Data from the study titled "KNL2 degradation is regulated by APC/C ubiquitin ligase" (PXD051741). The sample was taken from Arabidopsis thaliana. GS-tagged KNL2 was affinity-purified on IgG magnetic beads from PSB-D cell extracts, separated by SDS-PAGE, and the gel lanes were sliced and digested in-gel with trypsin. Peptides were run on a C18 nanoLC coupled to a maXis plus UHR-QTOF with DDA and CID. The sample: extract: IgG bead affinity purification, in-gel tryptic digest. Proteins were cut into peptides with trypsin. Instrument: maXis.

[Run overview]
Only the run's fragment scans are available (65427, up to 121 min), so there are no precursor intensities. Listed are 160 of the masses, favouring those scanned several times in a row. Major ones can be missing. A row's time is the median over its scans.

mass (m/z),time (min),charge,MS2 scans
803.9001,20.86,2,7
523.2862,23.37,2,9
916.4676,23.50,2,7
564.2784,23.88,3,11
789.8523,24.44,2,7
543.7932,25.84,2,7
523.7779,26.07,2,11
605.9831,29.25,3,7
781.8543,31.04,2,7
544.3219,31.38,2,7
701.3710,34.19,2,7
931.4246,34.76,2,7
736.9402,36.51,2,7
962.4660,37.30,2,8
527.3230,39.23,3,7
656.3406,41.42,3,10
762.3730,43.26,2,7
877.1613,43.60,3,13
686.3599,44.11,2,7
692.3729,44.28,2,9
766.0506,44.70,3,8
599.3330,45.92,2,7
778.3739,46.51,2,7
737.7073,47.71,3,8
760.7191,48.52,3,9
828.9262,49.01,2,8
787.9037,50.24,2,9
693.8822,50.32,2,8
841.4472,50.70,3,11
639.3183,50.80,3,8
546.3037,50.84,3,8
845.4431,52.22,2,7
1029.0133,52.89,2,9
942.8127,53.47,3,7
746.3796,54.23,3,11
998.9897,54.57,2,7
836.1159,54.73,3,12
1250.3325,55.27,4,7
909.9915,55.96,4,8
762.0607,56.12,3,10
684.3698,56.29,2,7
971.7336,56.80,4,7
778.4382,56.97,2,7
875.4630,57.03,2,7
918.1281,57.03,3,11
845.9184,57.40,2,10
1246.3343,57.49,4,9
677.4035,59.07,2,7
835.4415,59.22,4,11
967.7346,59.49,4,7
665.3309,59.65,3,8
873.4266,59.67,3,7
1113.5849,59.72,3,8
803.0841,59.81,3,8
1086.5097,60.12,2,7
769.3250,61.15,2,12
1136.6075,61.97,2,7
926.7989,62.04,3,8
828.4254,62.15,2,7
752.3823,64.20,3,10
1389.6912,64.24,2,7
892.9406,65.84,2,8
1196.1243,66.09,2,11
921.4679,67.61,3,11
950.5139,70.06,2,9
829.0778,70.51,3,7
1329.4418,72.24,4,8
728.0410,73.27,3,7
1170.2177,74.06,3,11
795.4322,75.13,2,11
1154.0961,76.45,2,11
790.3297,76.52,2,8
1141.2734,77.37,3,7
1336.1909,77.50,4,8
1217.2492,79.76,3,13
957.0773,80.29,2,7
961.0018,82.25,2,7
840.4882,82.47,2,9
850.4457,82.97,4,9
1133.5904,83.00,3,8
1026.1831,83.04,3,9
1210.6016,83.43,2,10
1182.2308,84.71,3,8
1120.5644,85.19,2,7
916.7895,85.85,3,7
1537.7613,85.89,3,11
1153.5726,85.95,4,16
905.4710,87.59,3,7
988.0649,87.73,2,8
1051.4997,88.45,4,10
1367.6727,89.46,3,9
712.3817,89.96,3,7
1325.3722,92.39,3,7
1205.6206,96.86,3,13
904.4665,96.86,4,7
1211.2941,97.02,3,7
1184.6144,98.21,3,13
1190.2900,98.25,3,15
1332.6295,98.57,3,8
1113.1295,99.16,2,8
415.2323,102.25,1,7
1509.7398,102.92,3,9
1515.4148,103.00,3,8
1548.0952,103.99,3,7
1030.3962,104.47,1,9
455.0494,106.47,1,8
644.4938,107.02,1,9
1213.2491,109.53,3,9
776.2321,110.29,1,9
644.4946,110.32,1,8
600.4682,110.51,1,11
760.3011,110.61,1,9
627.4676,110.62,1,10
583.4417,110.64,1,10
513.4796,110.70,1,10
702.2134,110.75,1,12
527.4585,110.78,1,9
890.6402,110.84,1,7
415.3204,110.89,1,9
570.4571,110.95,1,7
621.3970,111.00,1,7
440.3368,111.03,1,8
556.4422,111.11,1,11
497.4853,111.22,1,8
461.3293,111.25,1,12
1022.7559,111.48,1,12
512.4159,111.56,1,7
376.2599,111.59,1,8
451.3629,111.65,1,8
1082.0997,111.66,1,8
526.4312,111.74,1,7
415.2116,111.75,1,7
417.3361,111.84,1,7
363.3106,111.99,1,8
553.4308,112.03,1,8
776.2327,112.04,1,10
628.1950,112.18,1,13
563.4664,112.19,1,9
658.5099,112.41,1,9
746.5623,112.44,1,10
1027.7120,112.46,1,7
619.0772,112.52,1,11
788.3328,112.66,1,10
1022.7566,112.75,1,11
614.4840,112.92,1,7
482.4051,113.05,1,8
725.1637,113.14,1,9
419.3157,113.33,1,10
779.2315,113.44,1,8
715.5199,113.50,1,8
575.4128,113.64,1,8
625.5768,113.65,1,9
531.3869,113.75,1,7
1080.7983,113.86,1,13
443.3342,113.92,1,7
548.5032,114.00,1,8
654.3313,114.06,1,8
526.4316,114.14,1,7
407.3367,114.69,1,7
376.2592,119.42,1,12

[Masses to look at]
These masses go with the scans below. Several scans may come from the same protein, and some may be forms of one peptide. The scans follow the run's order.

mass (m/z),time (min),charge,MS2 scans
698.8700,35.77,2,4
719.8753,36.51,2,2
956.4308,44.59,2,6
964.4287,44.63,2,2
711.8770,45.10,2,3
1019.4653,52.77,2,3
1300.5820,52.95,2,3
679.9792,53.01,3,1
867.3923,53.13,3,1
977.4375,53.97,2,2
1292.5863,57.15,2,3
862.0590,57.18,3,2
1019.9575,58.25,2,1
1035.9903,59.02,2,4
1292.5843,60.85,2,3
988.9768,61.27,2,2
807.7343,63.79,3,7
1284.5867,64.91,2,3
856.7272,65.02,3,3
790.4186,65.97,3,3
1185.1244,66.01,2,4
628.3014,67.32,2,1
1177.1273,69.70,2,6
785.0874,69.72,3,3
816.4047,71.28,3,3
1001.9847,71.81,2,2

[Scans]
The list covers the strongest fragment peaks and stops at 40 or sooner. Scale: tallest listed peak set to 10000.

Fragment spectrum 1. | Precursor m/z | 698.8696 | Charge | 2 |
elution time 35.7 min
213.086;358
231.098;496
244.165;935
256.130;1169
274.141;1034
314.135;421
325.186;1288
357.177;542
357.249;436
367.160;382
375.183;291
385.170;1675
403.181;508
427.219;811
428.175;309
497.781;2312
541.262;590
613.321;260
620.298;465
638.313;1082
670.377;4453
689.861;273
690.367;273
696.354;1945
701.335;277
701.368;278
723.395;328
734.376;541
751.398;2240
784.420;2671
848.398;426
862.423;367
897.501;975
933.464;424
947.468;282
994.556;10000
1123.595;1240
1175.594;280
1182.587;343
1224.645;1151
Sequence: TATEPLNPSELPK
Confidence: firm
Runners-up: -
Source protein: 110 kDa U5 small nuclear ribonucleoprotein component CLO (CLO, Q9LNC5) (or a close relative)
Annotated peaks: {"int(TE-H2O)": 213.086, "int(TE)": 231.098, "y2": 244.165, "b3-H2O": 256.130, "b3": 274.141, "int(PSE)": 314.135, "int(PLN)": 325.186, "y3": 357.249, "b4-H2O": 385.170, "b4": 403.181, "int(PSEL)": 427.219, "int(NPSE)": 428.175, "y9++": 497.781, "b6": 613.321, "int(PLNPSE)": 638.313, "y6": 670.377, "p-H2O++": 689.861, "p-H2O++ isotope": 690.367, "y7": 784.420, "y8": 897.501, "y9": 994.556, "y10": 1123.595, "y11": 1224.645}

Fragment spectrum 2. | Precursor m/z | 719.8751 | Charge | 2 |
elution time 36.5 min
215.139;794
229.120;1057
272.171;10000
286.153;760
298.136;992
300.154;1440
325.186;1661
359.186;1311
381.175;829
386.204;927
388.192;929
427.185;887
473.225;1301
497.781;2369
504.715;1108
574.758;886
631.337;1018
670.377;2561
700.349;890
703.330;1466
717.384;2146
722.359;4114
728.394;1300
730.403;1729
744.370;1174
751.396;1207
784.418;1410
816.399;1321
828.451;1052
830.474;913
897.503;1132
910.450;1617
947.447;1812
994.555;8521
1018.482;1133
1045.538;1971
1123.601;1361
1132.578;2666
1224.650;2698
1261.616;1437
Against scan 1, this peptide measures about 42.01 Da heavier. Recurring here: scan 1's y6, y7, y8, y9, y9++, y10 and y11.
Sequence: [Acetyl]-TATEPLNPSELPK
Confidence: fair
Runners-up: -
Source protein: 110 kDa U5 small nuclear ribonucleoprotein component CLO (CLO, Q9LNC5) (or a close relative), if the peptide is right
Annotated peaks: {"b3-H2O": 298.136, "int(PLN)": 325.186, "b4-H2O": 427.185, "y9++": 497.781, "y6": 670.377, "y7": 784.418, "y8": 897.503, "y9": 994.555, "y10": 1123.601, "y11": 1224.650}

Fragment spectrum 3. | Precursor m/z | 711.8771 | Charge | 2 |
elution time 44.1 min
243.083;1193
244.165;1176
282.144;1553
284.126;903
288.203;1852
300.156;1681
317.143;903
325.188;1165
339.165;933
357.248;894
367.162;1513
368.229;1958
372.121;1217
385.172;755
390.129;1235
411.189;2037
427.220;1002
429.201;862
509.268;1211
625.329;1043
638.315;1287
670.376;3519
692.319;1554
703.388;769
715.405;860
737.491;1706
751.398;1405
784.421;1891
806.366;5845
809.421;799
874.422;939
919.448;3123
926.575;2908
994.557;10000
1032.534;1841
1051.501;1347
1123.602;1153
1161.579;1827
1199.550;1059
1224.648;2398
Relative to scan 1, the neutral mass is about 26.02 Da heavier. Shared peaks include that scan's y2, y3, y6, y7, y9, y10 and y11. Shifted by that mass: scan 1's b3 to 300.156, b4 to 429.201.
Sequence: [Delta:H(2)C(2)]-TATEPLNPSELPK
Confidence: fair
Runners-up: -
Source protein: 110 kDa U5 small nuclear ribonucleoprotein component CLO (CLO, Q9LNC5) (or a close relative), if the peptide is right
Annotated peaks: {"y2": 244.165, "b3-H2O": 282.144, "b3": 300.156, "int(PLN)": 325.188, "y3": 357.248, "b4-H2O": 411.189, "int(PSEL)": 427.220, "b4": 429.201, "int(PLNPSE)": 638.315, "y6": 670.376, "y7": 784.421, "b9-H2O": 919.448, "y9": 994.557, "y10": 1123.602, "b11-H2O": 1161.579, "y11": 1224.648}

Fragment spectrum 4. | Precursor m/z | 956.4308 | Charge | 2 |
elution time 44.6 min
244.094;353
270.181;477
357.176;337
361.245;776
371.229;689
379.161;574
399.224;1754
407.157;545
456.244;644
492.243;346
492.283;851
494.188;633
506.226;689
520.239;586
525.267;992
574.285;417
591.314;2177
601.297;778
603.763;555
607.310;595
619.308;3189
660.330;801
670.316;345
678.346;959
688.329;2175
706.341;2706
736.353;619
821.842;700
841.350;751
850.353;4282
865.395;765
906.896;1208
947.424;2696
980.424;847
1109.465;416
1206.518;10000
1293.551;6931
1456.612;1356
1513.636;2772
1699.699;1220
Sequence: VLGEGYSPEDEEDMTIK
Confidence: firm
Runners-up: -
Source protein: 110 kDa U5 small nuclear ribonucleoprotein component CLO (CLO, Q9LNC5) (or a close relative)
Annotated peaks: {"int(GEG)": 244.094, "b3": 270.181, "int(LGEG)": 357.176, "y3": 361.245, "a4": 371.229, "b4": 399.224, "int(GEGY)": 407.157, "b5": 456.244, "y4": 492.283, "a6": 591.314, "b6-H2O": 601.297, "y10++": 603.763, "y5": 607.310, "b6": 619.308, "a7": 678.346, "b7-H2O": 688.329, "b7": 706.341, "y6": 736.353, "y14++": 821.842, "y15-H2O++": 841.350, "y15++": 850.353, "y7": 865.395, "y16++": 906.896, "p-H2O++": 947.424, "y8": 980.424, "y9": 1109.465, "y10": 1206.518, "y11": 1293.551, "y12": 1456.612, "y13": 1513.636, "y15": 1699.699}

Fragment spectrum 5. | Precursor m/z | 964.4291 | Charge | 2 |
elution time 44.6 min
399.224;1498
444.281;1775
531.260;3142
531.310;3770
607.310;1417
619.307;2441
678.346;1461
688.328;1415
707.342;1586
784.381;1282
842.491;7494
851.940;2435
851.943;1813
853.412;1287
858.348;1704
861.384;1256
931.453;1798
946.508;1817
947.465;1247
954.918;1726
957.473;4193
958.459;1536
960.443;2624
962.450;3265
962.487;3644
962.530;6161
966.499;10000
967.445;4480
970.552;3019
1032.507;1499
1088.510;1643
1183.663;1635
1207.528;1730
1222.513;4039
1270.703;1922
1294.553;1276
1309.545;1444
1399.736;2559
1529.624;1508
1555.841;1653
Against scan 4, the neutral mass is about 16.00 Da heavier. Shared peaks include scan 4's b4 and b6. Moved by the same mass, divided by the ion's charge: scan 4's y10 to 1222.513, y11 to 1309.545, y13 to 1529.624, y15++ to 858.348.
Sequence: VLGEGYSPEDEEDM[Oxidation]TIK
Confidence: good
Runners-up: -
Source protein: 110 kDa U5 small nuclear ribonucleoprotein component CLO (CLO, Q9LNC5) (or a close relative)
Annotated peaks: {"b4": 399.224, "y4-CH4SO": 444.281, "b6": 619.307, "b7-H2O": 688.328, "y15++": 858.348, "y10": 1222.513, "y11": 1309.545, "y13": 1529.624}

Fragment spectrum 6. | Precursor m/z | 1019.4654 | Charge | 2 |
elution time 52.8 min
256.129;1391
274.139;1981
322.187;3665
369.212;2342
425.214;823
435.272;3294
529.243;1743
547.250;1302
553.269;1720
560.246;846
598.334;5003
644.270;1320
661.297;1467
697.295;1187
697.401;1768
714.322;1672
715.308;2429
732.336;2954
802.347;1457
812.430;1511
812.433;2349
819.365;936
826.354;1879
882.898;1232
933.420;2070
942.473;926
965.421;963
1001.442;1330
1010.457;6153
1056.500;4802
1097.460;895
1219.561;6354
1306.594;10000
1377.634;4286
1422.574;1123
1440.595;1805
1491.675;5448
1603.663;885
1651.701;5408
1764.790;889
Sequence: TATLC[Carbamidomethyl]NASYDEDVYIFR
Confidence: firm
Runners-up: -
Source protein: 110 kDa U5 small nuclear ribonucleoprotein component CLO (CLO, Q9LNC5) (or a close relative)
Annotated peaks: {"b3-H2O": 256.129, "b3": 274.139, "y2": 322.187, "b4-H2O": 369.212, "y3": 435.272, "b5-H2O": 529.243, "b5": 547.250, "y4": 598.334, "b6-NH3": 644.270, "b6": 661.297, "y5": 697.401, "b7-H2O": 714.322, "b7-NH3": 715.308, "b7": 732.336, "b8-NH3": 802.347, "y6": 812.430, "b8": 819.365, "y13++": 826.354, "y14++": 882.898, "y15++": 933.420, "p-H2O++": 1010.457, "y8": 1056.500, "b10": 1097.460, "y9": 1219.561, "y10": 1306.594, "y11": 1377.634, "b13-H2O": 1422.574, "b13": 1440.595, "y12": 1491.675, "b14": 1603.663, "y13": 1651.701, "y14": 1764.790}

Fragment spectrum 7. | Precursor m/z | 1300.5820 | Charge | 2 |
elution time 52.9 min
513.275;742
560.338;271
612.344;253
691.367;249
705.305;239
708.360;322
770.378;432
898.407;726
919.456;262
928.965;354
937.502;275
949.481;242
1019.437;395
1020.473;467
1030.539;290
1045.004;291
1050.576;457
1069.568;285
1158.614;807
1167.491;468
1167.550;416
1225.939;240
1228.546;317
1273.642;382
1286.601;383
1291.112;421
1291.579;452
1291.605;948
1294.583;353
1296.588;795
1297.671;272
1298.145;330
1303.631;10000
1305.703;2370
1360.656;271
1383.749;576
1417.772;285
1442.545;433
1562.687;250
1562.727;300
Sequence: DSPIYESM[Oxidation]VEC[Carbamidomethyl]DPSGPLM[Oxidation]VNVTK
Confidence: good
Runners-up: -
Source protein: 110 kDa U5 small nuclear ribonucleoprotein component CLO (CLO, Q9LNC5) (or a close relative)
Annotated peaks: {"y5": 560.338, "b6": 705.305, "y11": 1158.614, "b10": 1167.491, "y12": 1273.642, "p-H2O++": 1291.579, "b12": 1442.545, "y14": 1562.727}

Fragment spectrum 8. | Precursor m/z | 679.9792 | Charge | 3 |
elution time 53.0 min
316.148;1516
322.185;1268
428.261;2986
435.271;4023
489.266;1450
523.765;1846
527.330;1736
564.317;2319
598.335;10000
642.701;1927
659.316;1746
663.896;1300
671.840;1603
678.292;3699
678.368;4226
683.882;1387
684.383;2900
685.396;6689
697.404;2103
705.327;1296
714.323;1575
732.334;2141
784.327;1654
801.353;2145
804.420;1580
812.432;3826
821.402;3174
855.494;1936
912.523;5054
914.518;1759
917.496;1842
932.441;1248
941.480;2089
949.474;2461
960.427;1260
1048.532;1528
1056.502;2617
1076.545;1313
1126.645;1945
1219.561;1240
The same neutral mass as scan 6, in a different charge state and at about the same time. Shared peaks include scan 6's b7, y2, y3, y4, y5, y6, y8 and y9.
Sequence: TATLC[Carbamidomethyl]NASYDEDVYIFR
Confidence: firm
Runners-up: -
Source protein: 110 kDa U5 small nuclear ribonucleoprotein component CLO (CLO, Q9LNC5) (or a close relative)
Annotated peaks: {"y2": 322.185, "y3": 435.271, "y4": 598.335, "y5": 697.404, "b7-H2O": 714.323, "b7": 732.334, "b8-H2O": 801.353, "y6": 812.432, "y7": 941.480, "y16-NH3++": 960.427, "y8": 1056.502, "y9": 1219.561}

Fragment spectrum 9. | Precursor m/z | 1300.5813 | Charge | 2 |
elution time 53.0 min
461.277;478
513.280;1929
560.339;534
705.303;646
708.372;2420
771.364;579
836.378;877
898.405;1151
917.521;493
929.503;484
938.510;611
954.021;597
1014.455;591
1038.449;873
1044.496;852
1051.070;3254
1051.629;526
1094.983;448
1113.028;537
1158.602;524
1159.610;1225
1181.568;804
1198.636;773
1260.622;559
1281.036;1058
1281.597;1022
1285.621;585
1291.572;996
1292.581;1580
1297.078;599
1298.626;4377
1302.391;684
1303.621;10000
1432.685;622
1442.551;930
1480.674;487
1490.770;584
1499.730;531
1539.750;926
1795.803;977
The same precursor as scan 7 and at about the same time. The peaks in common include that scan's b6, b12, y5 and y11.
Sequence: DSPIYESM[Oxidation]VEC[Carbamidomethyl]DPSGPLM[Oxidation]VNVTK
Confidence: good
Runners-up: -
Source protein: 110 kDa U5 small nuclear ribonucleoprotein component CLO (CLO, Q9LNC5) (or a close relative)
Annotated peaks: {"y4": 461.277, "y5": 560.339, "b6": 705.303, "y8": 917.521, "b9": 1038.449, "y11": 1158.602, "p-H2O++": 1291.572, "b12": 1442.551}

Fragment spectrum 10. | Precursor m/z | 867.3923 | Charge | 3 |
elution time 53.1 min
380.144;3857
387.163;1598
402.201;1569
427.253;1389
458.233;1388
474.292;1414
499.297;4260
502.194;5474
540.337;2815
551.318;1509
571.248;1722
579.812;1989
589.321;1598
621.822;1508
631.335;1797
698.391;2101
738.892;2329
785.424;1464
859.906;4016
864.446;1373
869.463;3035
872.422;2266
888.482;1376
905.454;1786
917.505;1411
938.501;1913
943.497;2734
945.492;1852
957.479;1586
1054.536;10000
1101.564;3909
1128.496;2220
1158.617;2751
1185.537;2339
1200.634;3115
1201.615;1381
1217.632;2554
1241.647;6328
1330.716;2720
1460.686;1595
Sequence: DSPIYESM[Oxidation]VEC[Carbamidomethyl]DPSGPLM[Oxidation]VNVTK
Confidence: tentative
Runners-up: -
Source protein: 110 kDa U5 small nuclear ribonucleoprotein component CLO (CLO, Q9LNC5) (or a close relative), if the peptide is right
Annotated peaks: {"y11++": 579.812, "y8": 917.505, "y11": 1158.617}

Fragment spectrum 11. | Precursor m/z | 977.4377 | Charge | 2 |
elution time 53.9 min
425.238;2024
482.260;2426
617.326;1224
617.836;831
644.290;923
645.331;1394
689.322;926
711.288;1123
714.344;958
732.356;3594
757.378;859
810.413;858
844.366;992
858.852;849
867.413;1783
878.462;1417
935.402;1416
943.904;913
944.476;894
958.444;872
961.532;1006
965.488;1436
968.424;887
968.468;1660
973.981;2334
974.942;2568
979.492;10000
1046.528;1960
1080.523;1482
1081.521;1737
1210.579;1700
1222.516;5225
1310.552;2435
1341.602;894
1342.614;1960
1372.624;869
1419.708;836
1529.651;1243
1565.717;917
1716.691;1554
Sequence: [Delta:H(2)C(2)]-VLGEGYSPEDEEDM[Oxidation]TIK
Confidence: tentative
Runners-up: -
Source protein: 110 kDa U5 small nuclear ribonucleoprotein component CLO (CLO, Q9LNC5) (or a close relative), if the peptide is right
Annotated peaks: {"b4": 425.238, "b5": 482.260, "a6": 617.326, "b6": 645.331, "b7-H2O": 714.344, "b7": 732.356, "b9": 958.444, "p-H2O++": 968.424, "y10": 1222.516, "y13": 1529.651}

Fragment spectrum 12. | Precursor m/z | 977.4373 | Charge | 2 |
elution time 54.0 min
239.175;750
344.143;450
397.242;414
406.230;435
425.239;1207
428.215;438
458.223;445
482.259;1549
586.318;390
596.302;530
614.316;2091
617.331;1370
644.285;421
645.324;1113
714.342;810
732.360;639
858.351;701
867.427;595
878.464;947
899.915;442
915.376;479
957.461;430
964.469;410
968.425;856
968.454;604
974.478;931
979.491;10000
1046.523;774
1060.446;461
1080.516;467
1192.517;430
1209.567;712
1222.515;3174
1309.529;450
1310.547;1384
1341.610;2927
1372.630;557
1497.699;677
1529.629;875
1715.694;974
Sequence: [Delta:H(2)C(2)]-VLGEGYSPEDEEDM[Oxidation]TIK
Confidence: tentative
Runners-up: -
Source protein: 110 kDa U5 small nuclear ribonucleoprotein component CLO (CLO, Q9LNC5) (or a close relative), if the peptide is right
Annotated peaks: {"b2": 239.175, "a4": 397.242, "b4": 425.239, "b5": 482.259, "a6": 617.331, "b6": 645.324, "b7-H2O": 714.342, "b7": 732.360, "y15++": 858.351, "p-H2O++": 968.425, "y10": 1222.515, "y13": 1529.629, "y15": 1715.694}

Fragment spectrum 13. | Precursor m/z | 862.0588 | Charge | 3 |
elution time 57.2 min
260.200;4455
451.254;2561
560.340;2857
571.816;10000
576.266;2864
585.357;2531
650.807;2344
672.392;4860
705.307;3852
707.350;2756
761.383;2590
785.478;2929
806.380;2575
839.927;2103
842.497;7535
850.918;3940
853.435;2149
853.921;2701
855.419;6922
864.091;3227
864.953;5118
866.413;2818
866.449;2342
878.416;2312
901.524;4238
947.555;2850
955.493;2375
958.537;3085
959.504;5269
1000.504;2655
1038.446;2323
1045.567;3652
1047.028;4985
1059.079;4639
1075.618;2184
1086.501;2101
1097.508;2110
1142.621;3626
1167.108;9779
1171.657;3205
Compared with scan 9, this peptide measures about 15.99 Da lighter. The peaks in common include scan 9's b6, b9 and y5. Moved by the same mass: scan 9's y8 to 901.524, y11 to 1142.621.
Sequence: DSPIYESM[Oxidation]VEC[Carbamidomethyl]DPSGPLMVNVTK
Confidence: good
Runners-up: -
Source protein: 110 kDa U5 small nuclear ribonucleoprotein component CLO (CLO, Q9LNC5) (or a close relative)
Annotated peaks: {"y5": 560.340, "y11++": 571.816, "b5": 576.266, "b6": 705.307, "y8": 901.524, "y9": 958.537, "b9": 1038.446, "y10": 1045.567, "y11": 1142.621}
Apparently also in the isolation window: RVGDSESVGGDGLAISELGISPEIVK, charge 3, m/z 862.12; its peaks: y5 585.357, y6 672.392, y7 785.478, y8 842.497, y11 1171.657

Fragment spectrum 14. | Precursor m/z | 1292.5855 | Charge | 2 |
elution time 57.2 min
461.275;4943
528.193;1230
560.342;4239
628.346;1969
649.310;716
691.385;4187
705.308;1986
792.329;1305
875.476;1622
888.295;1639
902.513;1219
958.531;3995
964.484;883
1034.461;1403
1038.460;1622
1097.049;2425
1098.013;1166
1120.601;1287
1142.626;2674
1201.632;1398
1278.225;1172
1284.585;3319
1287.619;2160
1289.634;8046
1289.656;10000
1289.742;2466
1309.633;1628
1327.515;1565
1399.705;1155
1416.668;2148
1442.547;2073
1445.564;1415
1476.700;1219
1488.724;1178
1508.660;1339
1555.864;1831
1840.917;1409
The same neutral mass as scan 13, in a different charge state and at about the same time. Recurring here: that scan's b6, b9, y5, y9 and y11.
Sequence: DSPIYESM[Oxidation]VEC[Carbamidomethyl]DPSGPLMVNVTK
Confidence: good
Runners-up: -
Source protein: 110 kDa U5 small nuclear ribonucleoprotein component CLO (CLO, Q9LNC5) (or a close relative)
Annotated peaks: {"y4": 461.275, "y5": 560.342, "y6": 691.385, "b6": 705.308, "b7": 792.329, "y9": 958.531, "b9": 1038.460, "y11": 1142.626, "b11": 1327.515, "b12": 1442.547}

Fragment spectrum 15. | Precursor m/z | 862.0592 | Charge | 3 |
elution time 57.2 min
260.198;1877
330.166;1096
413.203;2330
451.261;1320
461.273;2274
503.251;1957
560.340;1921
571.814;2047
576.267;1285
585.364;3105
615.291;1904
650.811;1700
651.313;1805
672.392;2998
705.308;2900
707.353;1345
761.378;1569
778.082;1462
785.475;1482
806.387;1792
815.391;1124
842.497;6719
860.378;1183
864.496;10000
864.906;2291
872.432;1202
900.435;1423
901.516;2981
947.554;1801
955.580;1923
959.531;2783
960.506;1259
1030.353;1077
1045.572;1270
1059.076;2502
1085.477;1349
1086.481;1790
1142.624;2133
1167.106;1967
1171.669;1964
The same neutral mass as scan 14, in a different charge state and at about the same time. Shared peaks include that scan's b6, y4, y5 and y11.
Sequence: DSPIYESM[Oxidation]VEC[Carbamidomethyl]DPSGPLMVNVTK
Confidence: good
Runners-up: -
Source protein: 110 kDa U5 small nuclear ribonucleoprotein component CLO (CLO, Q9LNC5) (or a close relative)
Annotated peaks: {"b4": 413.203, "y8++": 451.261, "y4": 461.273, "int(PIYE)": 503.251, "y5": 560.340, "y11++": 571.814, "b5": 576.267, "b6": 705.308, "y8": 901.516, "y10": 1045.572, "y19++": 1086.481, "y11": 1142.624}
Apparently also in the isolation window: RVGDSESVGGDGLAISELGISPEIVK, charge 3, m/z 862.12; its peaks: y5 585.364, y6 672.392, y7 785.475, y8 842.497, y9 955.580

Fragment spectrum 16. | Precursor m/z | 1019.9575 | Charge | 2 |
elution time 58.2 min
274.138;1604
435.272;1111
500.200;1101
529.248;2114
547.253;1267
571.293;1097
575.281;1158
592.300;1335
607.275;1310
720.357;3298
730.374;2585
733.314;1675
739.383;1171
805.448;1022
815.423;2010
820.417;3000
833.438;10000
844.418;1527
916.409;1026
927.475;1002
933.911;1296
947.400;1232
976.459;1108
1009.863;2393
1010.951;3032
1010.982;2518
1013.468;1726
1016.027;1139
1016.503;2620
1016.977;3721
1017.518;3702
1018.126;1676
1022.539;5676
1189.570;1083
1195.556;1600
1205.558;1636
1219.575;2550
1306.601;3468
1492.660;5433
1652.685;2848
Relative to scan 6, this peptide measures about 0.98 Da heavier. Recurring here: scan 6's b3, b5, y3, y9 and y10. Moved by the same mass, divided by the ion's charge: that scan's b7 to 733.314, y12 to 1492.660, y13 to 1652.685, y15++ to 933.911.
Sequence: TATLC[Carbamidomethyl]N[Deamidated]ASYDEDVYIFR
Confidence: fair
Runners-up: -
Source protein: 110 kDa U5 small nuclear ribonucleoprotein component CLO (CLO, Q9LNC5) (or a close relative), if the peptide is right
Annotated peaks: {"b3": 274.138, "y3": 435.272, "b5-H2O": 529.248, "b5": 547.253, "b7": 733.314, "y15++": 933.911, "p-H2O++": 1010.951, "y9": 1219.575, "y10": 1306.601, "y12": 1492.660, "y13": 1652.685}

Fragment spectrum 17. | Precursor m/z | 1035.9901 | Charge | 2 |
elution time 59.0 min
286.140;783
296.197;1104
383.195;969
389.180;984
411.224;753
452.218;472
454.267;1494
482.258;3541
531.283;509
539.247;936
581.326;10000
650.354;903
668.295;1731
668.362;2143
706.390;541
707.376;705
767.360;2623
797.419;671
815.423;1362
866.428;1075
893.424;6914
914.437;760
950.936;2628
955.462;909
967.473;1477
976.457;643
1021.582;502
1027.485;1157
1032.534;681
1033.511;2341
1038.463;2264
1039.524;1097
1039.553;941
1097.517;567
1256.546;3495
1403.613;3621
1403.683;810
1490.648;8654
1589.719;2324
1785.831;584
Sequence: VADPVVSFC[Carbamidomethyl]ETVVESSSMK
Confidence: firm
Runners-up: -
Source protein: 110 kDa U5 small nuclear ribonucleoprotein component CLO (CLO, Q9LNC5) (or a close relative)
Annotated peaks: {"b3": 286.140, "int(PVV)": 296.197, "b4": 383.195, "int(DPVV)": 411.224, "y4": 452.218, "a5": 454.267, "b5": 482.258, "y5": 539.247, "b6": 581.326, "b7-H2O": 650.354, "y6": 668.295, "b7": 668.362, "y7": 767.360, "b8-H2O": 797.419, "b8": 815.423, "y8": 866.428, "y16++": 893.424, "y17++": 950.936, "y9": 967.473, "p-NH3++": 1027.485, "y11": 1256.546, "y12": 1403.613, "b13": 1403.683, "y13": 1490.648, "y14": 1589.719, "y16": 1785.831}

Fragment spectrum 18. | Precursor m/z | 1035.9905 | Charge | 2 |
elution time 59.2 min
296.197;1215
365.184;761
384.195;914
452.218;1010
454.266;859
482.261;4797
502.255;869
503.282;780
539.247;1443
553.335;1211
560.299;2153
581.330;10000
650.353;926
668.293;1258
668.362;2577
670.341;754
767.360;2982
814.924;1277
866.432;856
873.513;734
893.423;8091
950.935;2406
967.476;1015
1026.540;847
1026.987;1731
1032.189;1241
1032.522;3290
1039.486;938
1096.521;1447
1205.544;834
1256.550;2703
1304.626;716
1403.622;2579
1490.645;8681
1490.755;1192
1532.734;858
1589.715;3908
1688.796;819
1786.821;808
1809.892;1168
Same precursor as scan 17 and at about the same time. Recurring here: scan 17's y8, y9, y11, y12, y13, y14, y16++ and y17++.
Sequence: VADPVVSFC[Carbamidomethyl]ETVVESSSMK
Confidence: firm
Runners-up: -
Source protein: 110 kDa U5 small nuclear ribonucleoprotein component CLO (CLO, Q9LNC5) (or a close relative)
Annotated peaks: {"int(PVV)": 296.197, "y3": 365.184, "y4": 452.218, "a5": 454.266, "b5": 482.261, "y5": 539.247, "a6": 553.335, "b6": 581.330, "b7-H2O": 650.353, "y6": 668.293, "b7": 668.362, "y7": 767.360, "y8": 866.432, "y16++": 893.423, "y17++": 950.935, "y9": 967.476, "p-H2O++": 1026.987, "y10": 1096.521, "b11": 1205.544, "y11": 1256.550, "b12": 1304.626, "y12": 1403.622, "y13": 1490.645, "b14": 1532.734, "y14": 1589.715, "y15": 1688.796}

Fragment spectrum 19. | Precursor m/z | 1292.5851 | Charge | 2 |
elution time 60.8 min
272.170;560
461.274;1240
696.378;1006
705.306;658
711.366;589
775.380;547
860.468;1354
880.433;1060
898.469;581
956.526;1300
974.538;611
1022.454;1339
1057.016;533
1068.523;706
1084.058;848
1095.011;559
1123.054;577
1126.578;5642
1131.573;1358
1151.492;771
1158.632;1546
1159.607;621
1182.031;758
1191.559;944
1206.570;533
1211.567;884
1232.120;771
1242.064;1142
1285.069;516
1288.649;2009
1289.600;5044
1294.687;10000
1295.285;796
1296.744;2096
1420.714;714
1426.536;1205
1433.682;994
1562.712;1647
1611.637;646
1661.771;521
Against scan 9, this peptide measures about 15.99 Da lighter. The peaks in common include scan 9's b6 and y4. Shifted by that mass: that scan's b9 to 1022.454, b12 to 1426.536.
Sequence: DSPIYESMVEC[Carbamidomethyl]DPSGPLM[Oxidation]VNVTK
Confidence: good
Runners-up: -
Source protein: 110 kDa U5 small nuclear ribonucleoprotein component CLO (CLO, Q9LNC5) (or a close relative)
Annotated peaks: {"y4": 461.274, "b6": 705.306, "y9-H2O": 956.526, "y9": 974.538, "b9": 1022.454, "b10": 1151.492, "y11": 1158.632, "y21++": 1191.559, "b12": 1426.536, "y13": 1433.682, "y14": 1562.712, "y15": 1661.771}

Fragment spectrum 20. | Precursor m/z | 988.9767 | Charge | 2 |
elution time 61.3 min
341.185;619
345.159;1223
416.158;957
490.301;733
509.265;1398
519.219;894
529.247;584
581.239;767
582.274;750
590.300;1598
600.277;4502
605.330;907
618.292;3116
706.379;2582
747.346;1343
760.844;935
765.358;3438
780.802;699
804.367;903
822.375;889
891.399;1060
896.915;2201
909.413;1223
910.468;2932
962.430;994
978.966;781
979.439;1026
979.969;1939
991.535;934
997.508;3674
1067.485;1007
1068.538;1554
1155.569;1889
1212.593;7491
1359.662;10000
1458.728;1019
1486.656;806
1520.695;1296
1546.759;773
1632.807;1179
Sequence: LAC[Carbamidomethyl]SSVFGSASGFTDMLVK
Confidence: firm
Runners-up: -
Source protein: 110 kDa U5 small nuclear ribonucleoprotein component CLO (CLO, Q9LNC5) (or a close relative)
Annotated peaks: {"b3": 345.159, "y4": 490.301, "b5": 519.219, "a6": 590.300, "b6-H2O": 600.277, "y5": 605.330, "b6": 618.292, "y6": 706.379, "b7-H2O": 747.346, "b7": 765.358, "b8-H2O": 804.367, "b8": 822.375, "b9-H2O": 891.399, "y17++": 896.915, "b9": 909.413, "y8": 910.468, "b10-H2O": 962.430, "p-H2O++": 979.969, "y9": 997.508, "b11": 1067.485, "y10": 1068.538, "y11": 1155.569, "y12": 1212.593, "y13": 1359.662, "y14": 1458.728, "y16": 1632.807}

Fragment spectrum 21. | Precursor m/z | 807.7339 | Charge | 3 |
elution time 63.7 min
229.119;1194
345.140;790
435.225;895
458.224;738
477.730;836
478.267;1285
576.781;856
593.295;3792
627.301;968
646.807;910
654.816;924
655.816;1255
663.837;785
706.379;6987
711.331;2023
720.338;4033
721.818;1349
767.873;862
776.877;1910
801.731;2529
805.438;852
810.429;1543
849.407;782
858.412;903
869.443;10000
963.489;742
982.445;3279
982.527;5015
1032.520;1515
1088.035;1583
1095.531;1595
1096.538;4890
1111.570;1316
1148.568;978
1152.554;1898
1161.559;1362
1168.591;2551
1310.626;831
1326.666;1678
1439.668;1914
Sequence: VEESGEHTILGTGELYLDSIMK
Confidence: firm
Runners-up: -
Source protein: 110 kDa U5 small nuclear ribonucleoprotein component CLO (CLO, Q9LNC5)
Annotated peaks: {"b2": 229.119, "int(GTGE)": 345.140, "y7++": 435.225, "y4": 478.267, "b11++": 576.781, "y5": 593.295, "b12++": 627.301, "b13-H2O++": 646.807, "b13++": 655.816, "y12++": 663.837, "y6": 706.379, "b14-H2O++": 711.331, "b14++": 720.338, "b15-H2O++": 767.873, "b15++": 776.877, "p-H2O+++": 801.731, "b16-H2O++": 849.407, "b16++": 858.412, "y7": 869.443, "b9": 982.445, "y8": 982.527, "y19++": 1032.520, "y20-H2O++": 1088.035, "b10": 1095.531, "y9": 1111.570, "b11": 1152.554, "y21++": 1161.559, "y10": 1168.591, "b13": 1310.626, "y12": 1326.666, "b14": 1439.668}

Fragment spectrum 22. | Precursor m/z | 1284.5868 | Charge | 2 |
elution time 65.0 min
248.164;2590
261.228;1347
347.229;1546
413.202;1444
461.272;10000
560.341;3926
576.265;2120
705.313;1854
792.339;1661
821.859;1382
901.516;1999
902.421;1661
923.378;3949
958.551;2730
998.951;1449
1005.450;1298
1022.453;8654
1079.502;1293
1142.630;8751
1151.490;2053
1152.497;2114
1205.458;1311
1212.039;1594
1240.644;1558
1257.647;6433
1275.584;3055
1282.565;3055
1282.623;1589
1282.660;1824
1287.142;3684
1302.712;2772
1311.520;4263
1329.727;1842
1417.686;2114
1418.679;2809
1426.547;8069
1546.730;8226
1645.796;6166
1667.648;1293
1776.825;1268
Relative to scan 13, the neutral mass is about 16.00 Da lighter. Recurring here: that scan's b5, b6, y5, y8, y9 and y11. Shifted by that mass: that scan's b9 to 1022.453.
Sequence: DSPIYESMVEC[Carbamidomethyl]DPSGPLMVNVTK
Confidence: firm
Runners-up: -
Source protein: 110 kDa U5 small nuclear ribonucleoprotein component CLO (CLO, Q9LNC5) (or a close relative)
Annotated peaks: {"y2": 248.164, "y3": 347.229, "b4": 413.202, "y4": 461.272, "y5": 560.341, "b5": 576.265, "b6": 705.313, "b7": 792.339, "y8": 901.516, "b8": 923.378, "y9": 958.551, "b9": 1022.453, "y11": 1142.630, "b10": 1151.490, "b10 isotope": 1152.497, "y12": 1257.647, "p-H2O++": 1275.584, "b11": 1311.520, "y13": 1417.686, "y13 isotope": 1418.679, "b12": 1426.547, "y14": 1546.730, "y15": 1645.796, "b15": 1667.648, "y16": 1776.825}

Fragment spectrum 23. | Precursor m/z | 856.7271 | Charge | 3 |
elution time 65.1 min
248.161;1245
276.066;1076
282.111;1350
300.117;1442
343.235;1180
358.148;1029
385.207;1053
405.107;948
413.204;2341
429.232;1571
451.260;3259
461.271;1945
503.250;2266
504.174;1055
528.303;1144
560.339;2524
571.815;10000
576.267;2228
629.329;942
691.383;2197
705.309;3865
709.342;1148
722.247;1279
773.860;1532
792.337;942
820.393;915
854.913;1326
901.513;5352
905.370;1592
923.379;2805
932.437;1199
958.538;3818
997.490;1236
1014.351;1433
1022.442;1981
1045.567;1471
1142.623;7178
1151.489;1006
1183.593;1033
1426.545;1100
Same neutral mass as scan 22, in a different charge state and at about the same time. Recurring here: that scan's b10, b12, y2, y4, y5, y8, y9 and y11.
Sequence: DSPIYESMVEC[Carbamidomethyl]DPSGPLMVNVTK
Confidence: firm
Runners-up: -
Source protein: 110 kDa U5 small nuclear ribonucleoprotein component CLO (CLO, Q9LNC5) (or a close relative)
Annotated peaks: {"y2": 248.161, "int(C[Carbamidomethyl]D)": 276.066, "b3-H2O": 282.111, "b3": 300.117, "a4": 385.207, "int(EC[Carbamidomethyl]D)": 405.107, "b4": 413.204, "y8++": 451.260, "y4": 461.271, "int(PIYE)": 503.250, "int(VEC[Carbamidomethyl]D)": 504.174, "y5": 560.339, "y11++": 571.815, "b5": 576.267, "y12++": 629.329, "y6": 691.383, "b6": 705.309, "y13++": 709.342, "y14++": 773.860, "b7": 792.337, "y8": 901.513, "b8-H2O": 905.370, "b8": 923.379, "y17++": 932.437, "y9": 958.538, "b9": 1022.442, "y10": 1045.567, "y11": 1142.623, "b10": 1151.489, "b12": 1426.545}
Apparently also in the isolation window: VDTLVSVAESFGYPVK, charge 2, m/z 855.95; its peaks: y3 343.235, b4 429.232, b5 528.303, y9 997.490, y11 1183.593

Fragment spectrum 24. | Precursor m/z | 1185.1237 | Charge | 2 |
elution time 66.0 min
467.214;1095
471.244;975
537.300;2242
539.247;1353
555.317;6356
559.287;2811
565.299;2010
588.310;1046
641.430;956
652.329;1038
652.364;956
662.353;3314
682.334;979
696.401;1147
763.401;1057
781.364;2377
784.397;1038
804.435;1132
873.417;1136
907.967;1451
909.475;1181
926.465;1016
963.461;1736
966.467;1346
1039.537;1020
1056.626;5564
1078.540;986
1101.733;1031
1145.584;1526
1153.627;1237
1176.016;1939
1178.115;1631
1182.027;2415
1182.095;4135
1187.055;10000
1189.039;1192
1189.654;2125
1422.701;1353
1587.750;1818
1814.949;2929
Sequence: IPVSSAPPGSWVLIEGVDASIM[Oxidation]K
Confidence: tentative
Runners-up: -
Source protein: 110 kDa U5 small nuclear ribonucleoprotein component CLO (CLO, Q9LNC5) (or a close relative), if the peptide is right
Annotated peaks: {"b6-H2O": 537.300, "b6": 555.317, "y5": 565.299, "b7": 652.364, "y17++": 907.967, "y10": 1078.540}

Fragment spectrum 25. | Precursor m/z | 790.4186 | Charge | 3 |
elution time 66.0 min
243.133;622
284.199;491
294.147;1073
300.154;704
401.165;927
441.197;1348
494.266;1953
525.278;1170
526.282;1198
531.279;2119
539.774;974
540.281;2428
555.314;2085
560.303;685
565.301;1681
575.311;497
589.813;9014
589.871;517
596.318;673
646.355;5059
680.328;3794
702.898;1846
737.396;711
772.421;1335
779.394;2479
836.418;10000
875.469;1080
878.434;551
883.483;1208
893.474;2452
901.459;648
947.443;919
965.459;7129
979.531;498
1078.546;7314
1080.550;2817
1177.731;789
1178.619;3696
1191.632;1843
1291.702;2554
Sequence: IPVSSAPPGSWVLIEGVDASIM[Oxidation]K
Confidence: firm
Runners-up: -
Source protein: 110 kDa U5 small nuclear ribonucleoprotein component CLO (CLO, Q9LNC5) (or a close relative)
Annotated peaks: {"int(IE)": 243.133, "y2": 294.147, "int(IEG)": 300.154, "int(EGVD)": 401.165, "y4": 494.266, "y10++": 539.774, "b6": 555.314, "y5": 565.301, "y11++": 596.318, "y6": 680.328, "y8-CH4SO": 772.421, "y7": 779.394, "y8": 836.418, "b10-H2O": 875.469, "b10": 893.474, "y9-CH4SO": 901.459, "y9-H2O": 947.443, "y9": 965.459, "y10": 1078.546, "b12": 1178.619, "y11": 1191.632, "b13": 1291.702}

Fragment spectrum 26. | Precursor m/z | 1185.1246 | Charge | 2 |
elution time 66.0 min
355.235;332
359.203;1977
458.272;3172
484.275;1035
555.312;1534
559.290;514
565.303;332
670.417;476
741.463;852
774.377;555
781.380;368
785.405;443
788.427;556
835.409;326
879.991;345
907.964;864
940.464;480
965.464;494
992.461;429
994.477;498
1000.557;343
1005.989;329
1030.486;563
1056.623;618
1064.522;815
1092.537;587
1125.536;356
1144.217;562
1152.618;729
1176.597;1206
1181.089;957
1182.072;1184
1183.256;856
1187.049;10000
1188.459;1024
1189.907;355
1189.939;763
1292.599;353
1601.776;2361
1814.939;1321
The same neutral mass as scan 25, at another charge and at about the same time. Recurring here: that scan's b6, y5 and y9.
Sequence: IPVSSAPPGSWVLIEGVDASIM[Oxidation]K
Confidence: tentative
Runners-up: -
Source protein: 110 kDa U5 small nuclear ribonucleoprotein component CLO (CLO, Q9LNC5) (or a close relative), if the peptide is right
Annotated peaks: {"b5": 484.275, "b6": 555.312, "y5": 565.303, "b9-H2O": 788.427, "y17++": 907.964, "y9": 965.464, "p-NH3++": 1176.597, "y17": 1814.939}

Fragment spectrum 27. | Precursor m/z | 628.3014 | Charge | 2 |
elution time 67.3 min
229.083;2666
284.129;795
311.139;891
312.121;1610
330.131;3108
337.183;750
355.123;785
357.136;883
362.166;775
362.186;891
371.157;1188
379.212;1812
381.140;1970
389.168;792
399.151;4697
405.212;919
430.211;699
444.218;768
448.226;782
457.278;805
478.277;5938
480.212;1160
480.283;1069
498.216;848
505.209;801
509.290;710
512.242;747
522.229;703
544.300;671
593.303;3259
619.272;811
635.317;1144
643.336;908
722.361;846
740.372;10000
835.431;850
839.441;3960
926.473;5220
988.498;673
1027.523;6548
Sequence: [Delta:H(2)C(2)]-SDTSVFDVFGR
Confidence: good
Runners-up: -
Source protein: 110 kDa U5 small nuclear ribonucleoprotein component CLO (CLO, Q9LNC5) (or a close relative)
Annotated peaks: {"b2": 229.083, "b3-H2O": 312.121, "b3": 330.131, "y3-NH3": 362.186, "y3": 379.212, "b4-H2O": 399.151, "y4": 478.277, "b5-H2O": 498.216, "y5": 593.303, "y6-H2O": 722.361, "y6": 740.372, "y7": 839.441, "y8": 926.473, "y9": 1027.523}

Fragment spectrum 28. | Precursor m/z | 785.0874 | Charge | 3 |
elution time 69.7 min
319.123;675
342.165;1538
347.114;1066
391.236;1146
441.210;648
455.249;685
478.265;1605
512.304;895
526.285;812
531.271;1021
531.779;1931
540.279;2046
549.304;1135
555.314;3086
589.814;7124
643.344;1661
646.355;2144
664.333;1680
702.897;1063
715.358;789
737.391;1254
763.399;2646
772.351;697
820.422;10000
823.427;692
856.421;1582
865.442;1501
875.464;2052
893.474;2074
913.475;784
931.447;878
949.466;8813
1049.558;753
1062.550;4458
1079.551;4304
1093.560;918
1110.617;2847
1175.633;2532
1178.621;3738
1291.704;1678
Against scan 25, the neutral mass is about 15.99 Da lighter. Shared peaks include scan 25's b6, b10, b12 and b13. Shifted by that mass: scan 25's y4 to 478.265, y5 to 549.304, y6 to 664.333, y7 to 763.399, y8 to 820.422.
Sequence: IPVSSAPPGSWVLIEGVDASIMK
Confidence: firm
Runners-up: -
Source protein: 110 kDa U5 small nuclear ribonucleoprotein component CLO (CLO, Q9LNC5) (or a close relative)
Annotated peaks: {"y3": 391.236, "y4": 478.265, "y10++": 531.779, "y5": 549.304, "b6": 555.314, "y6": 664.333, "y7": 763.399, "y8": 820.422, "b10-H2O": 875.464, "b10": 893.474, "y9-H2O": 931.447, "y9": 949.466, "y10": 1062.550, "b11": 1079.551, "y11": 1175.633, "b12": 1178.621, "b13": 1291.704}

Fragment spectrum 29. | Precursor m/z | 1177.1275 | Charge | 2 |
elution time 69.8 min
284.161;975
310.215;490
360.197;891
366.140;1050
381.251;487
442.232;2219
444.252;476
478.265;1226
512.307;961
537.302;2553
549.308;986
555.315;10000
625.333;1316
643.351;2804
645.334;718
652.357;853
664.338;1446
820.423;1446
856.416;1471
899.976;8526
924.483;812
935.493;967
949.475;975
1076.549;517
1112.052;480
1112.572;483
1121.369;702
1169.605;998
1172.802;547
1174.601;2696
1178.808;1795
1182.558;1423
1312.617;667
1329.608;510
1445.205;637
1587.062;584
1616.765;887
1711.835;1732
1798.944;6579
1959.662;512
Same neutral mass as scan 28, in a different charge state and at about the same time. Shared peaks include scan 28's b6, y4, y5, y6, y8 and y9.
Sequence: IPVSSAPPGSWVLIEGVDASIMK
Confidence: good
Runners-up: -
Source protein: 110 kDa U5 small nuclear ribonucleoprotein component CLO (CLO, Q9LNC5) (or a close relative)
Annotated peaks: {"int(PVS)": 284.161, "b3": 310.215, "int(PVSSA)": 442.232, "y4": 478.265, "b6-H2O": 537.302, "y5": 549.308, "b6": 555.315, "b7": 652.357, "y6": 664.338, "y8": 820.423, "y17++": 899.976, "y18++": 935.493, "y9": 949.475, "y17": 1798.944}

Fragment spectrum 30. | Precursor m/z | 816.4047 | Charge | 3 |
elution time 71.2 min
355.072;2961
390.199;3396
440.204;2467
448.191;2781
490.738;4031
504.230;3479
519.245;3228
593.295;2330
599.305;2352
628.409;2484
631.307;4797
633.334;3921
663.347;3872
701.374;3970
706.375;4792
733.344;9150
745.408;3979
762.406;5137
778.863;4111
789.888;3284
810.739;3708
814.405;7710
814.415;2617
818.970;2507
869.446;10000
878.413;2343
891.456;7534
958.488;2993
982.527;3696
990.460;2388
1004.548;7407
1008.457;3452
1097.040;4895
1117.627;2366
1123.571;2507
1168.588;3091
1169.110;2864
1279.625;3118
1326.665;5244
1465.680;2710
Sequence: none found

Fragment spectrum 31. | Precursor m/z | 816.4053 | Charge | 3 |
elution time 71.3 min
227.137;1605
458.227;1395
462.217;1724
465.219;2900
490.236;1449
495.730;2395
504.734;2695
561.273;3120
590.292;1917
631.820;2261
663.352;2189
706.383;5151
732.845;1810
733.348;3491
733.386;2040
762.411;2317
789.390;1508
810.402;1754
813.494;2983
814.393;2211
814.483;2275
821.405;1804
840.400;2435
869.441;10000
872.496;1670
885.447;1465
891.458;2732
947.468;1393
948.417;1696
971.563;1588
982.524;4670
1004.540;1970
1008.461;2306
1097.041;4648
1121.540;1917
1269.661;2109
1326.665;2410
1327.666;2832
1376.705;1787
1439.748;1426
Sequence: not identified

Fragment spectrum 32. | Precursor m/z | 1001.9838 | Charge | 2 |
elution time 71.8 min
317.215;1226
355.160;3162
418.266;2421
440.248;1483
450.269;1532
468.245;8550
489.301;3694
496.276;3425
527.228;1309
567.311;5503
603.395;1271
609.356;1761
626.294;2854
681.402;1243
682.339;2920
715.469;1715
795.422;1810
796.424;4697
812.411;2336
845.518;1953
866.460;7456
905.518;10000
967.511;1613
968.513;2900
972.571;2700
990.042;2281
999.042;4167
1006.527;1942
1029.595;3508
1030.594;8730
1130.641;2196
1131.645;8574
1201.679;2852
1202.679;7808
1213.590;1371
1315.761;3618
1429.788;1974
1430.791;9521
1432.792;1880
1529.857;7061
Sequence: [Delta:H(2)C(2)]-LAC[Carbamidomethyl]SSVFGSASGFTDMLVK
Confidence: speculative
Runners-up: -
Source protein: 110 kDa U5 small nuclear ribonucleoprotein component CLO (CLO, Q9LNC5) (or a close relative), if the peptide is right
Annotated peaks: {"b5-H2O": 527.228, "b6-H2O": 626.294}

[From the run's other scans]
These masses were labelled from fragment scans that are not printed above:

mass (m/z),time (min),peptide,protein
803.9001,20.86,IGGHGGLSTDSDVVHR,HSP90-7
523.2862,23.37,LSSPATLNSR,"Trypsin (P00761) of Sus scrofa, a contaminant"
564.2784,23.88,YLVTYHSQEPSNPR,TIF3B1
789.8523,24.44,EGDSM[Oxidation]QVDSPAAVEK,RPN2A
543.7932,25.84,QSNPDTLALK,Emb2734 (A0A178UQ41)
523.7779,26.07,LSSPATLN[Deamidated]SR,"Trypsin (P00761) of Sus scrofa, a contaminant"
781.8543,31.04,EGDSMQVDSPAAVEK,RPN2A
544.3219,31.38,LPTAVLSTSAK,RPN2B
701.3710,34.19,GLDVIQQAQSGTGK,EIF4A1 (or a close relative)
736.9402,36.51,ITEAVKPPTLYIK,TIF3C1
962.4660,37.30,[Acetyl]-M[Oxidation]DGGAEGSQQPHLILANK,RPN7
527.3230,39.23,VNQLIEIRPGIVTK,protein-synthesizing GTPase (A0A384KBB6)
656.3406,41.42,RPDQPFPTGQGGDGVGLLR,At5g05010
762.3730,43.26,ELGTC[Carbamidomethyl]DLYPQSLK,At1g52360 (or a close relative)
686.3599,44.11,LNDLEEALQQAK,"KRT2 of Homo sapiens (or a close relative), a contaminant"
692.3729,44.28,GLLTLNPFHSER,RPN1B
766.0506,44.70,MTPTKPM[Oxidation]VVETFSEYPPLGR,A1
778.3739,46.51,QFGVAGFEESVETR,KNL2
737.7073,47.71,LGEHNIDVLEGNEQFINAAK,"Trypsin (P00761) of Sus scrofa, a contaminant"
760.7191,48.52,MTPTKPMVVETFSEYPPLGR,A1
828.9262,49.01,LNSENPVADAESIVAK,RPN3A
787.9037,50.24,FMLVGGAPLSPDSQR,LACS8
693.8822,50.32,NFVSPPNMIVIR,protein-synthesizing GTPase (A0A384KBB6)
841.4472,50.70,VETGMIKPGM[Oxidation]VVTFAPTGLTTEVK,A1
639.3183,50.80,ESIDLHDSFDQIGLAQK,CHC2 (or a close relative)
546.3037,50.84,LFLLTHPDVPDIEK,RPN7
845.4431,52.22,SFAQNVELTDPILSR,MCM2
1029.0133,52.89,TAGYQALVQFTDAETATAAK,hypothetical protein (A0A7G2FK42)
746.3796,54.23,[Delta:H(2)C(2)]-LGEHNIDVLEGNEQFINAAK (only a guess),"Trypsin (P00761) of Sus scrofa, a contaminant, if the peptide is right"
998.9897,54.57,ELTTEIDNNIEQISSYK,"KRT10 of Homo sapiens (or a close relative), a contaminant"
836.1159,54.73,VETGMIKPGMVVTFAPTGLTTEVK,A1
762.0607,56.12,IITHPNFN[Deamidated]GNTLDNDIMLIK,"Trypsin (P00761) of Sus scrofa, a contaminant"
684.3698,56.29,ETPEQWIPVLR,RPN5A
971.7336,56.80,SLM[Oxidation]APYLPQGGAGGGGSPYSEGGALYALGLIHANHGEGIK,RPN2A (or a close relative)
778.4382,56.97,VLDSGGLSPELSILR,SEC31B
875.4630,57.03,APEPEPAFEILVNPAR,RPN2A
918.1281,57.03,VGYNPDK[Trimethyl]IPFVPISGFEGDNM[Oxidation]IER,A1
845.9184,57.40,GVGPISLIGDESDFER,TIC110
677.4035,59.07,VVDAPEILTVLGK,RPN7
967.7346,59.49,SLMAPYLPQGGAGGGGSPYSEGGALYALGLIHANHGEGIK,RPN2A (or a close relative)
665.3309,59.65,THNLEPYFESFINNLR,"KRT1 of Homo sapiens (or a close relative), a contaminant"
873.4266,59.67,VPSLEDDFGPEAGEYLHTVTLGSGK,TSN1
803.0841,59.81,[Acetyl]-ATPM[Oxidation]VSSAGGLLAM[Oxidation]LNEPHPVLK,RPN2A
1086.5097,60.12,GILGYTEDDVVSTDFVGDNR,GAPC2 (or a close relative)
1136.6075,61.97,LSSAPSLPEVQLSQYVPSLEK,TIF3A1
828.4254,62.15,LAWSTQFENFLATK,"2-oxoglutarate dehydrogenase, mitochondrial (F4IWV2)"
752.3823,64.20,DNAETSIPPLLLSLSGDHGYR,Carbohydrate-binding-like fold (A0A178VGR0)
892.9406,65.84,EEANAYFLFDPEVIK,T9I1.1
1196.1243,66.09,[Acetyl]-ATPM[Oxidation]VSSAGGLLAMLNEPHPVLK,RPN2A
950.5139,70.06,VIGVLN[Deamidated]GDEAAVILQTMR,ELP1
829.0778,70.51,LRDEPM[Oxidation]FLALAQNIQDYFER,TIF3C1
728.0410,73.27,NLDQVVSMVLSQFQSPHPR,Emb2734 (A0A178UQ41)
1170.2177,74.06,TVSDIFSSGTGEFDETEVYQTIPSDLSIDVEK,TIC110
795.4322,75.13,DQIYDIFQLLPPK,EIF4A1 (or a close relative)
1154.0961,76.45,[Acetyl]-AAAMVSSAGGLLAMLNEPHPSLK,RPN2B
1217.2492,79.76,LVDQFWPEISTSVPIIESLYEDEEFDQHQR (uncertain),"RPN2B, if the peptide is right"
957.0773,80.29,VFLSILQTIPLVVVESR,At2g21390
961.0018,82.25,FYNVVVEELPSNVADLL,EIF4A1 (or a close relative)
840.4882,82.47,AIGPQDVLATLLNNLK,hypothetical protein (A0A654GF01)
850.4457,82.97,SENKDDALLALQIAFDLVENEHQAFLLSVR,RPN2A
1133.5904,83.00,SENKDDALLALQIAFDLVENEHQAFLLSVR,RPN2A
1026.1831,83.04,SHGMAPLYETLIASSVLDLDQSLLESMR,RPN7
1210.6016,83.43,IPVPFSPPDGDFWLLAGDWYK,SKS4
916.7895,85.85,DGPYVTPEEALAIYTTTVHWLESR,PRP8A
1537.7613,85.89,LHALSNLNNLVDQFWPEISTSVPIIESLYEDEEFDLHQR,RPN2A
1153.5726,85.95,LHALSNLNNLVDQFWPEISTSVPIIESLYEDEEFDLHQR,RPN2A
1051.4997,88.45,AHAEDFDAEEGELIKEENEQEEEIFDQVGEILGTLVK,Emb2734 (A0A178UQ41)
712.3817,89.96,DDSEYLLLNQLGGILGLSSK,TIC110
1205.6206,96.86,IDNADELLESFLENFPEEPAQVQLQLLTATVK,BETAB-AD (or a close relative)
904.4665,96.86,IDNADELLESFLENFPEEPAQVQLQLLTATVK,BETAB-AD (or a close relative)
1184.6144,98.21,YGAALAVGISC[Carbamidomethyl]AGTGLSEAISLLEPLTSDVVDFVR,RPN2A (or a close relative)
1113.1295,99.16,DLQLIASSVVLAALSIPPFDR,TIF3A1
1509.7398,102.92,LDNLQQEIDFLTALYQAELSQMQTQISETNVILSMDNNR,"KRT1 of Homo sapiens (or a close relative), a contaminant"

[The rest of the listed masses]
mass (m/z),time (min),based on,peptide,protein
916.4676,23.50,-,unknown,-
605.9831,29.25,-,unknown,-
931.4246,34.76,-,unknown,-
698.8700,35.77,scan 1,TATEPLNPSELPK,CLO (or a close relative)
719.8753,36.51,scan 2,[Acetyl]-TATEPLNPSELPK (uncertain),"CLO (or a close relative), if the peptide is right"
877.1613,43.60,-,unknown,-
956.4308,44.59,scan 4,VLGEGYSPEDEEDMTIK,CLO (or a close relative)
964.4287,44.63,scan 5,VLGEGYSPEDEEDM[Oxidation]TIK,CLO (or a close relative)
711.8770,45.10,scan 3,[Delta:H(2)C(2)]-TATEPLNPSELPK (uncertain),"CLO (or a close relative), if the peptide is right"
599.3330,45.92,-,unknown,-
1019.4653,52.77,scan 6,TATLC[Carbamidomethyl]NASYDEDVYIFR,CLO (or a close relative)
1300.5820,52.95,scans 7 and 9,DSPIYESM[Oxidation]VEC[Carbamidomethyl]DPSGPLM[Oxidation]VNVTK,CLO (or a close relative)
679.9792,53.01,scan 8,TATLC[Carbamidomethyl]NASYDEDVYIFR,CLO (or a close relative)
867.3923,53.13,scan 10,DSPIYESM[Oxidation]VEC[Carbamidomethyl]DPSGPLM[Oxidation]VNVTK (uncertain),"CLO (or a close relative), if the peptide is right"
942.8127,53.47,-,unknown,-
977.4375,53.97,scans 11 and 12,[Delta:H(2)C(2)]-VLGEGYSPEDEEDM[Oxidation]TIK (only a guess),"CLO (or a close relative), if the peptide is right"
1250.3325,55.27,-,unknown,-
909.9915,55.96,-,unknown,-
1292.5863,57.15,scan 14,DSPIYESM[Oxidation]VEC[Carbamidomethyl]DPSGPLMVNVTK,CLO (or a close relative)
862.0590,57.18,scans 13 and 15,DSPIYESM[Oxidation]VEC[Carbamidomethyl]DPSGPLMVNVTK,CLO (or a close relative)
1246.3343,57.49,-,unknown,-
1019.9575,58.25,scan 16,TATLC[Carbamidomethyl]N[Deamidated]ASYDEDVYIFR (uncertain),"CLO (or a close relative), if the peptide is right"
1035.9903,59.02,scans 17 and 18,VADPVVSFC[Carbamidomethyl]ETVVESSSMK,CLO (or a close relative)
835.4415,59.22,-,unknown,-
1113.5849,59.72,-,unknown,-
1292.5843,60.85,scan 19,DSPIYESMVEC[Carbamidomethyl]DPSGPLM[Oxidation]VNVTK,CLO (or a close relative)
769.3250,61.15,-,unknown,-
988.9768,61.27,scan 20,LAC[Carbamidomethyl]SSVFGSASGFTDMLVK,CLO (or a close relative)
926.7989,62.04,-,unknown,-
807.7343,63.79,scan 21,VEESGEHTILGTGELYLDSIMK,CLO
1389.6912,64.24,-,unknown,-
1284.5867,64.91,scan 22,DSPIYESMVEC[Carbamidomethyl]DPSGPLMVNVTK,CLO (or a close relative)
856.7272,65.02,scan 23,DSPIYESMVEC[Carbamidomethyl]DPSGPLMVNVTK,CLO (or a close relative)
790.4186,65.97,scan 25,IPVSSAPPGSWVLIEGVDASIM[Oxidation]K,CLO (or a close relative)
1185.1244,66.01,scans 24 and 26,IPVSSAPPGSWVLIEGVDASIM[Oxidation]K (uncertain),"CLO (or a close relative), if the peptide is right"
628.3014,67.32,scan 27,[Delta:H(2)C(2)]-SDTSVFDVFGR,CLO (or a close relative)
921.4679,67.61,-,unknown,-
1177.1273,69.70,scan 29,IPVSSAPPGSWVLIEGVDASIMK,CLO (or a close relative)
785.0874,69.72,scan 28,IPVSSAPPGSWVLIEGVDASIMK,CLO (or a close relative)
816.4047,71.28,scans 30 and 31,unknown,-
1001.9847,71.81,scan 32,[Delta:H(2)C(2)]-LAC[Carbamidomethyl]SSVFGSASGFTDMLVK (only a guess),"CLO (or a close relative), if the peptide is right"
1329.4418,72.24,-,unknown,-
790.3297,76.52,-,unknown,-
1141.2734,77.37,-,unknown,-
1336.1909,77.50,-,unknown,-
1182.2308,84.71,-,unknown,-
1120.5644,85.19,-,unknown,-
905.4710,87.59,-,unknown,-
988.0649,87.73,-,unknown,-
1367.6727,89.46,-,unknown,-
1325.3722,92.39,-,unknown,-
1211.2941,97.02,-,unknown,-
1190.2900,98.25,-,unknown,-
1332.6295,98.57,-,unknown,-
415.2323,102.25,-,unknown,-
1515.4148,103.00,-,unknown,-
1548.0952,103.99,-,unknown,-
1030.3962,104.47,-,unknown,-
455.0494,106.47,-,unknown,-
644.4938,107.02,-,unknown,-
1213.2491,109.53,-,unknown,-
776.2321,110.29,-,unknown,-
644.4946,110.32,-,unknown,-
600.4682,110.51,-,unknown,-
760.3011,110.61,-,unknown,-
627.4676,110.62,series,"likely a PEG-type polymer or detergent, in a series with steps of C2H4O",-
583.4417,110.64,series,"likely a PEG-type polymer or detergent, in a series with steps of C2H4O",-
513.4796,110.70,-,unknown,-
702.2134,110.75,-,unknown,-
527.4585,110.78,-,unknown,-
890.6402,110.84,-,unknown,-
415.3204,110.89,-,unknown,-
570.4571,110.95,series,"likely a PEG-type polymer or detergent, in a series with steps of C2H4O",-
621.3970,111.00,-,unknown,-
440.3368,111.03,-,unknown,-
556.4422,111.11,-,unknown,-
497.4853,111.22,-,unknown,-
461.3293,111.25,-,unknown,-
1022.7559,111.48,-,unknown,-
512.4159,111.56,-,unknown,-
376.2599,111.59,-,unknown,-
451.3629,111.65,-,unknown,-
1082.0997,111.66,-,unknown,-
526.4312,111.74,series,"likely a PEG-type polymer or detergent, in a series with steps of C2H4O",-
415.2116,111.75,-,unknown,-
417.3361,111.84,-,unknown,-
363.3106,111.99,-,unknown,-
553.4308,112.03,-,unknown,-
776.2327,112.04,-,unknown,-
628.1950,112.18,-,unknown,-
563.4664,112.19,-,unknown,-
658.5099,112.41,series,"likely a PEG-type polymer or detergent, in a series with steps of C2H4O",-
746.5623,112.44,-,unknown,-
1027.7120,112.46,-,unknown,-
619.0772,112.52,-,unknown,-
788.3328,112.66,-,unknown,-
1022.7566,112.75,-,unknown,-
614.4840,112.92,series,"likely a PEG-type polymer or detergent, in a series with steps of C2H4O",-
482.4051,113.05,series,"likely a PEG-type polymer or detergent, in a series with steps of C2H4O",-
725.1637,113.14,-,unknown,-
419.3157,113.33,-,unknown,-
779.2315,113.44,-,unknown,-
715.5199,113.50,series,"likely a PEG-type polymer or detergent, in a series with steps of C2H4O",-
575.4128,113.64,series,"likely a PEG-type polymer or detergent, in a series with steps of C2H4O",-
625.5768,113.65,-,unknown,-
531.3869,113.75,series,"likely a PEG-type polymer or detergent, in a series with steps of C2H4O",-
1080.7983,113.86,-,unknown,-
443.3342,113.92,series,"likely a PEG-type polymer or detergent, in a series with steps of C2H4O",-
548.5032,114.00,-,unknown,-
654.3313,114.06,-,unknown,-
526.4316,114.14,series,"likely a PEG-type polymer or detergent, in a series with steps of C2H4O",-
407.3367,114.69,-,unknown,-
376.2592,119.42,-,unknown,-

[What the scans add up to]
- Scans 1, 4, 5, 6, 7, 8, 9, 13, 14, 15, 17, 18, 19, 20, 21, 22, 23, 25, 27, 28 and 29: 9 peptides of 110 kDa U5 small nuclear ribonucleoprotein component CLO (CLO, Q9LNC5). These scans cover residues 432-450, 472-494, 499-509, 523-539, 553-592, 604-616, 635-656 and 669-687 of its 987 residues. 8 of the peptides could also come from a close relative. Scans 2, 3, 10, 11, 12, 16, 24, 26 and 32 may belong here too.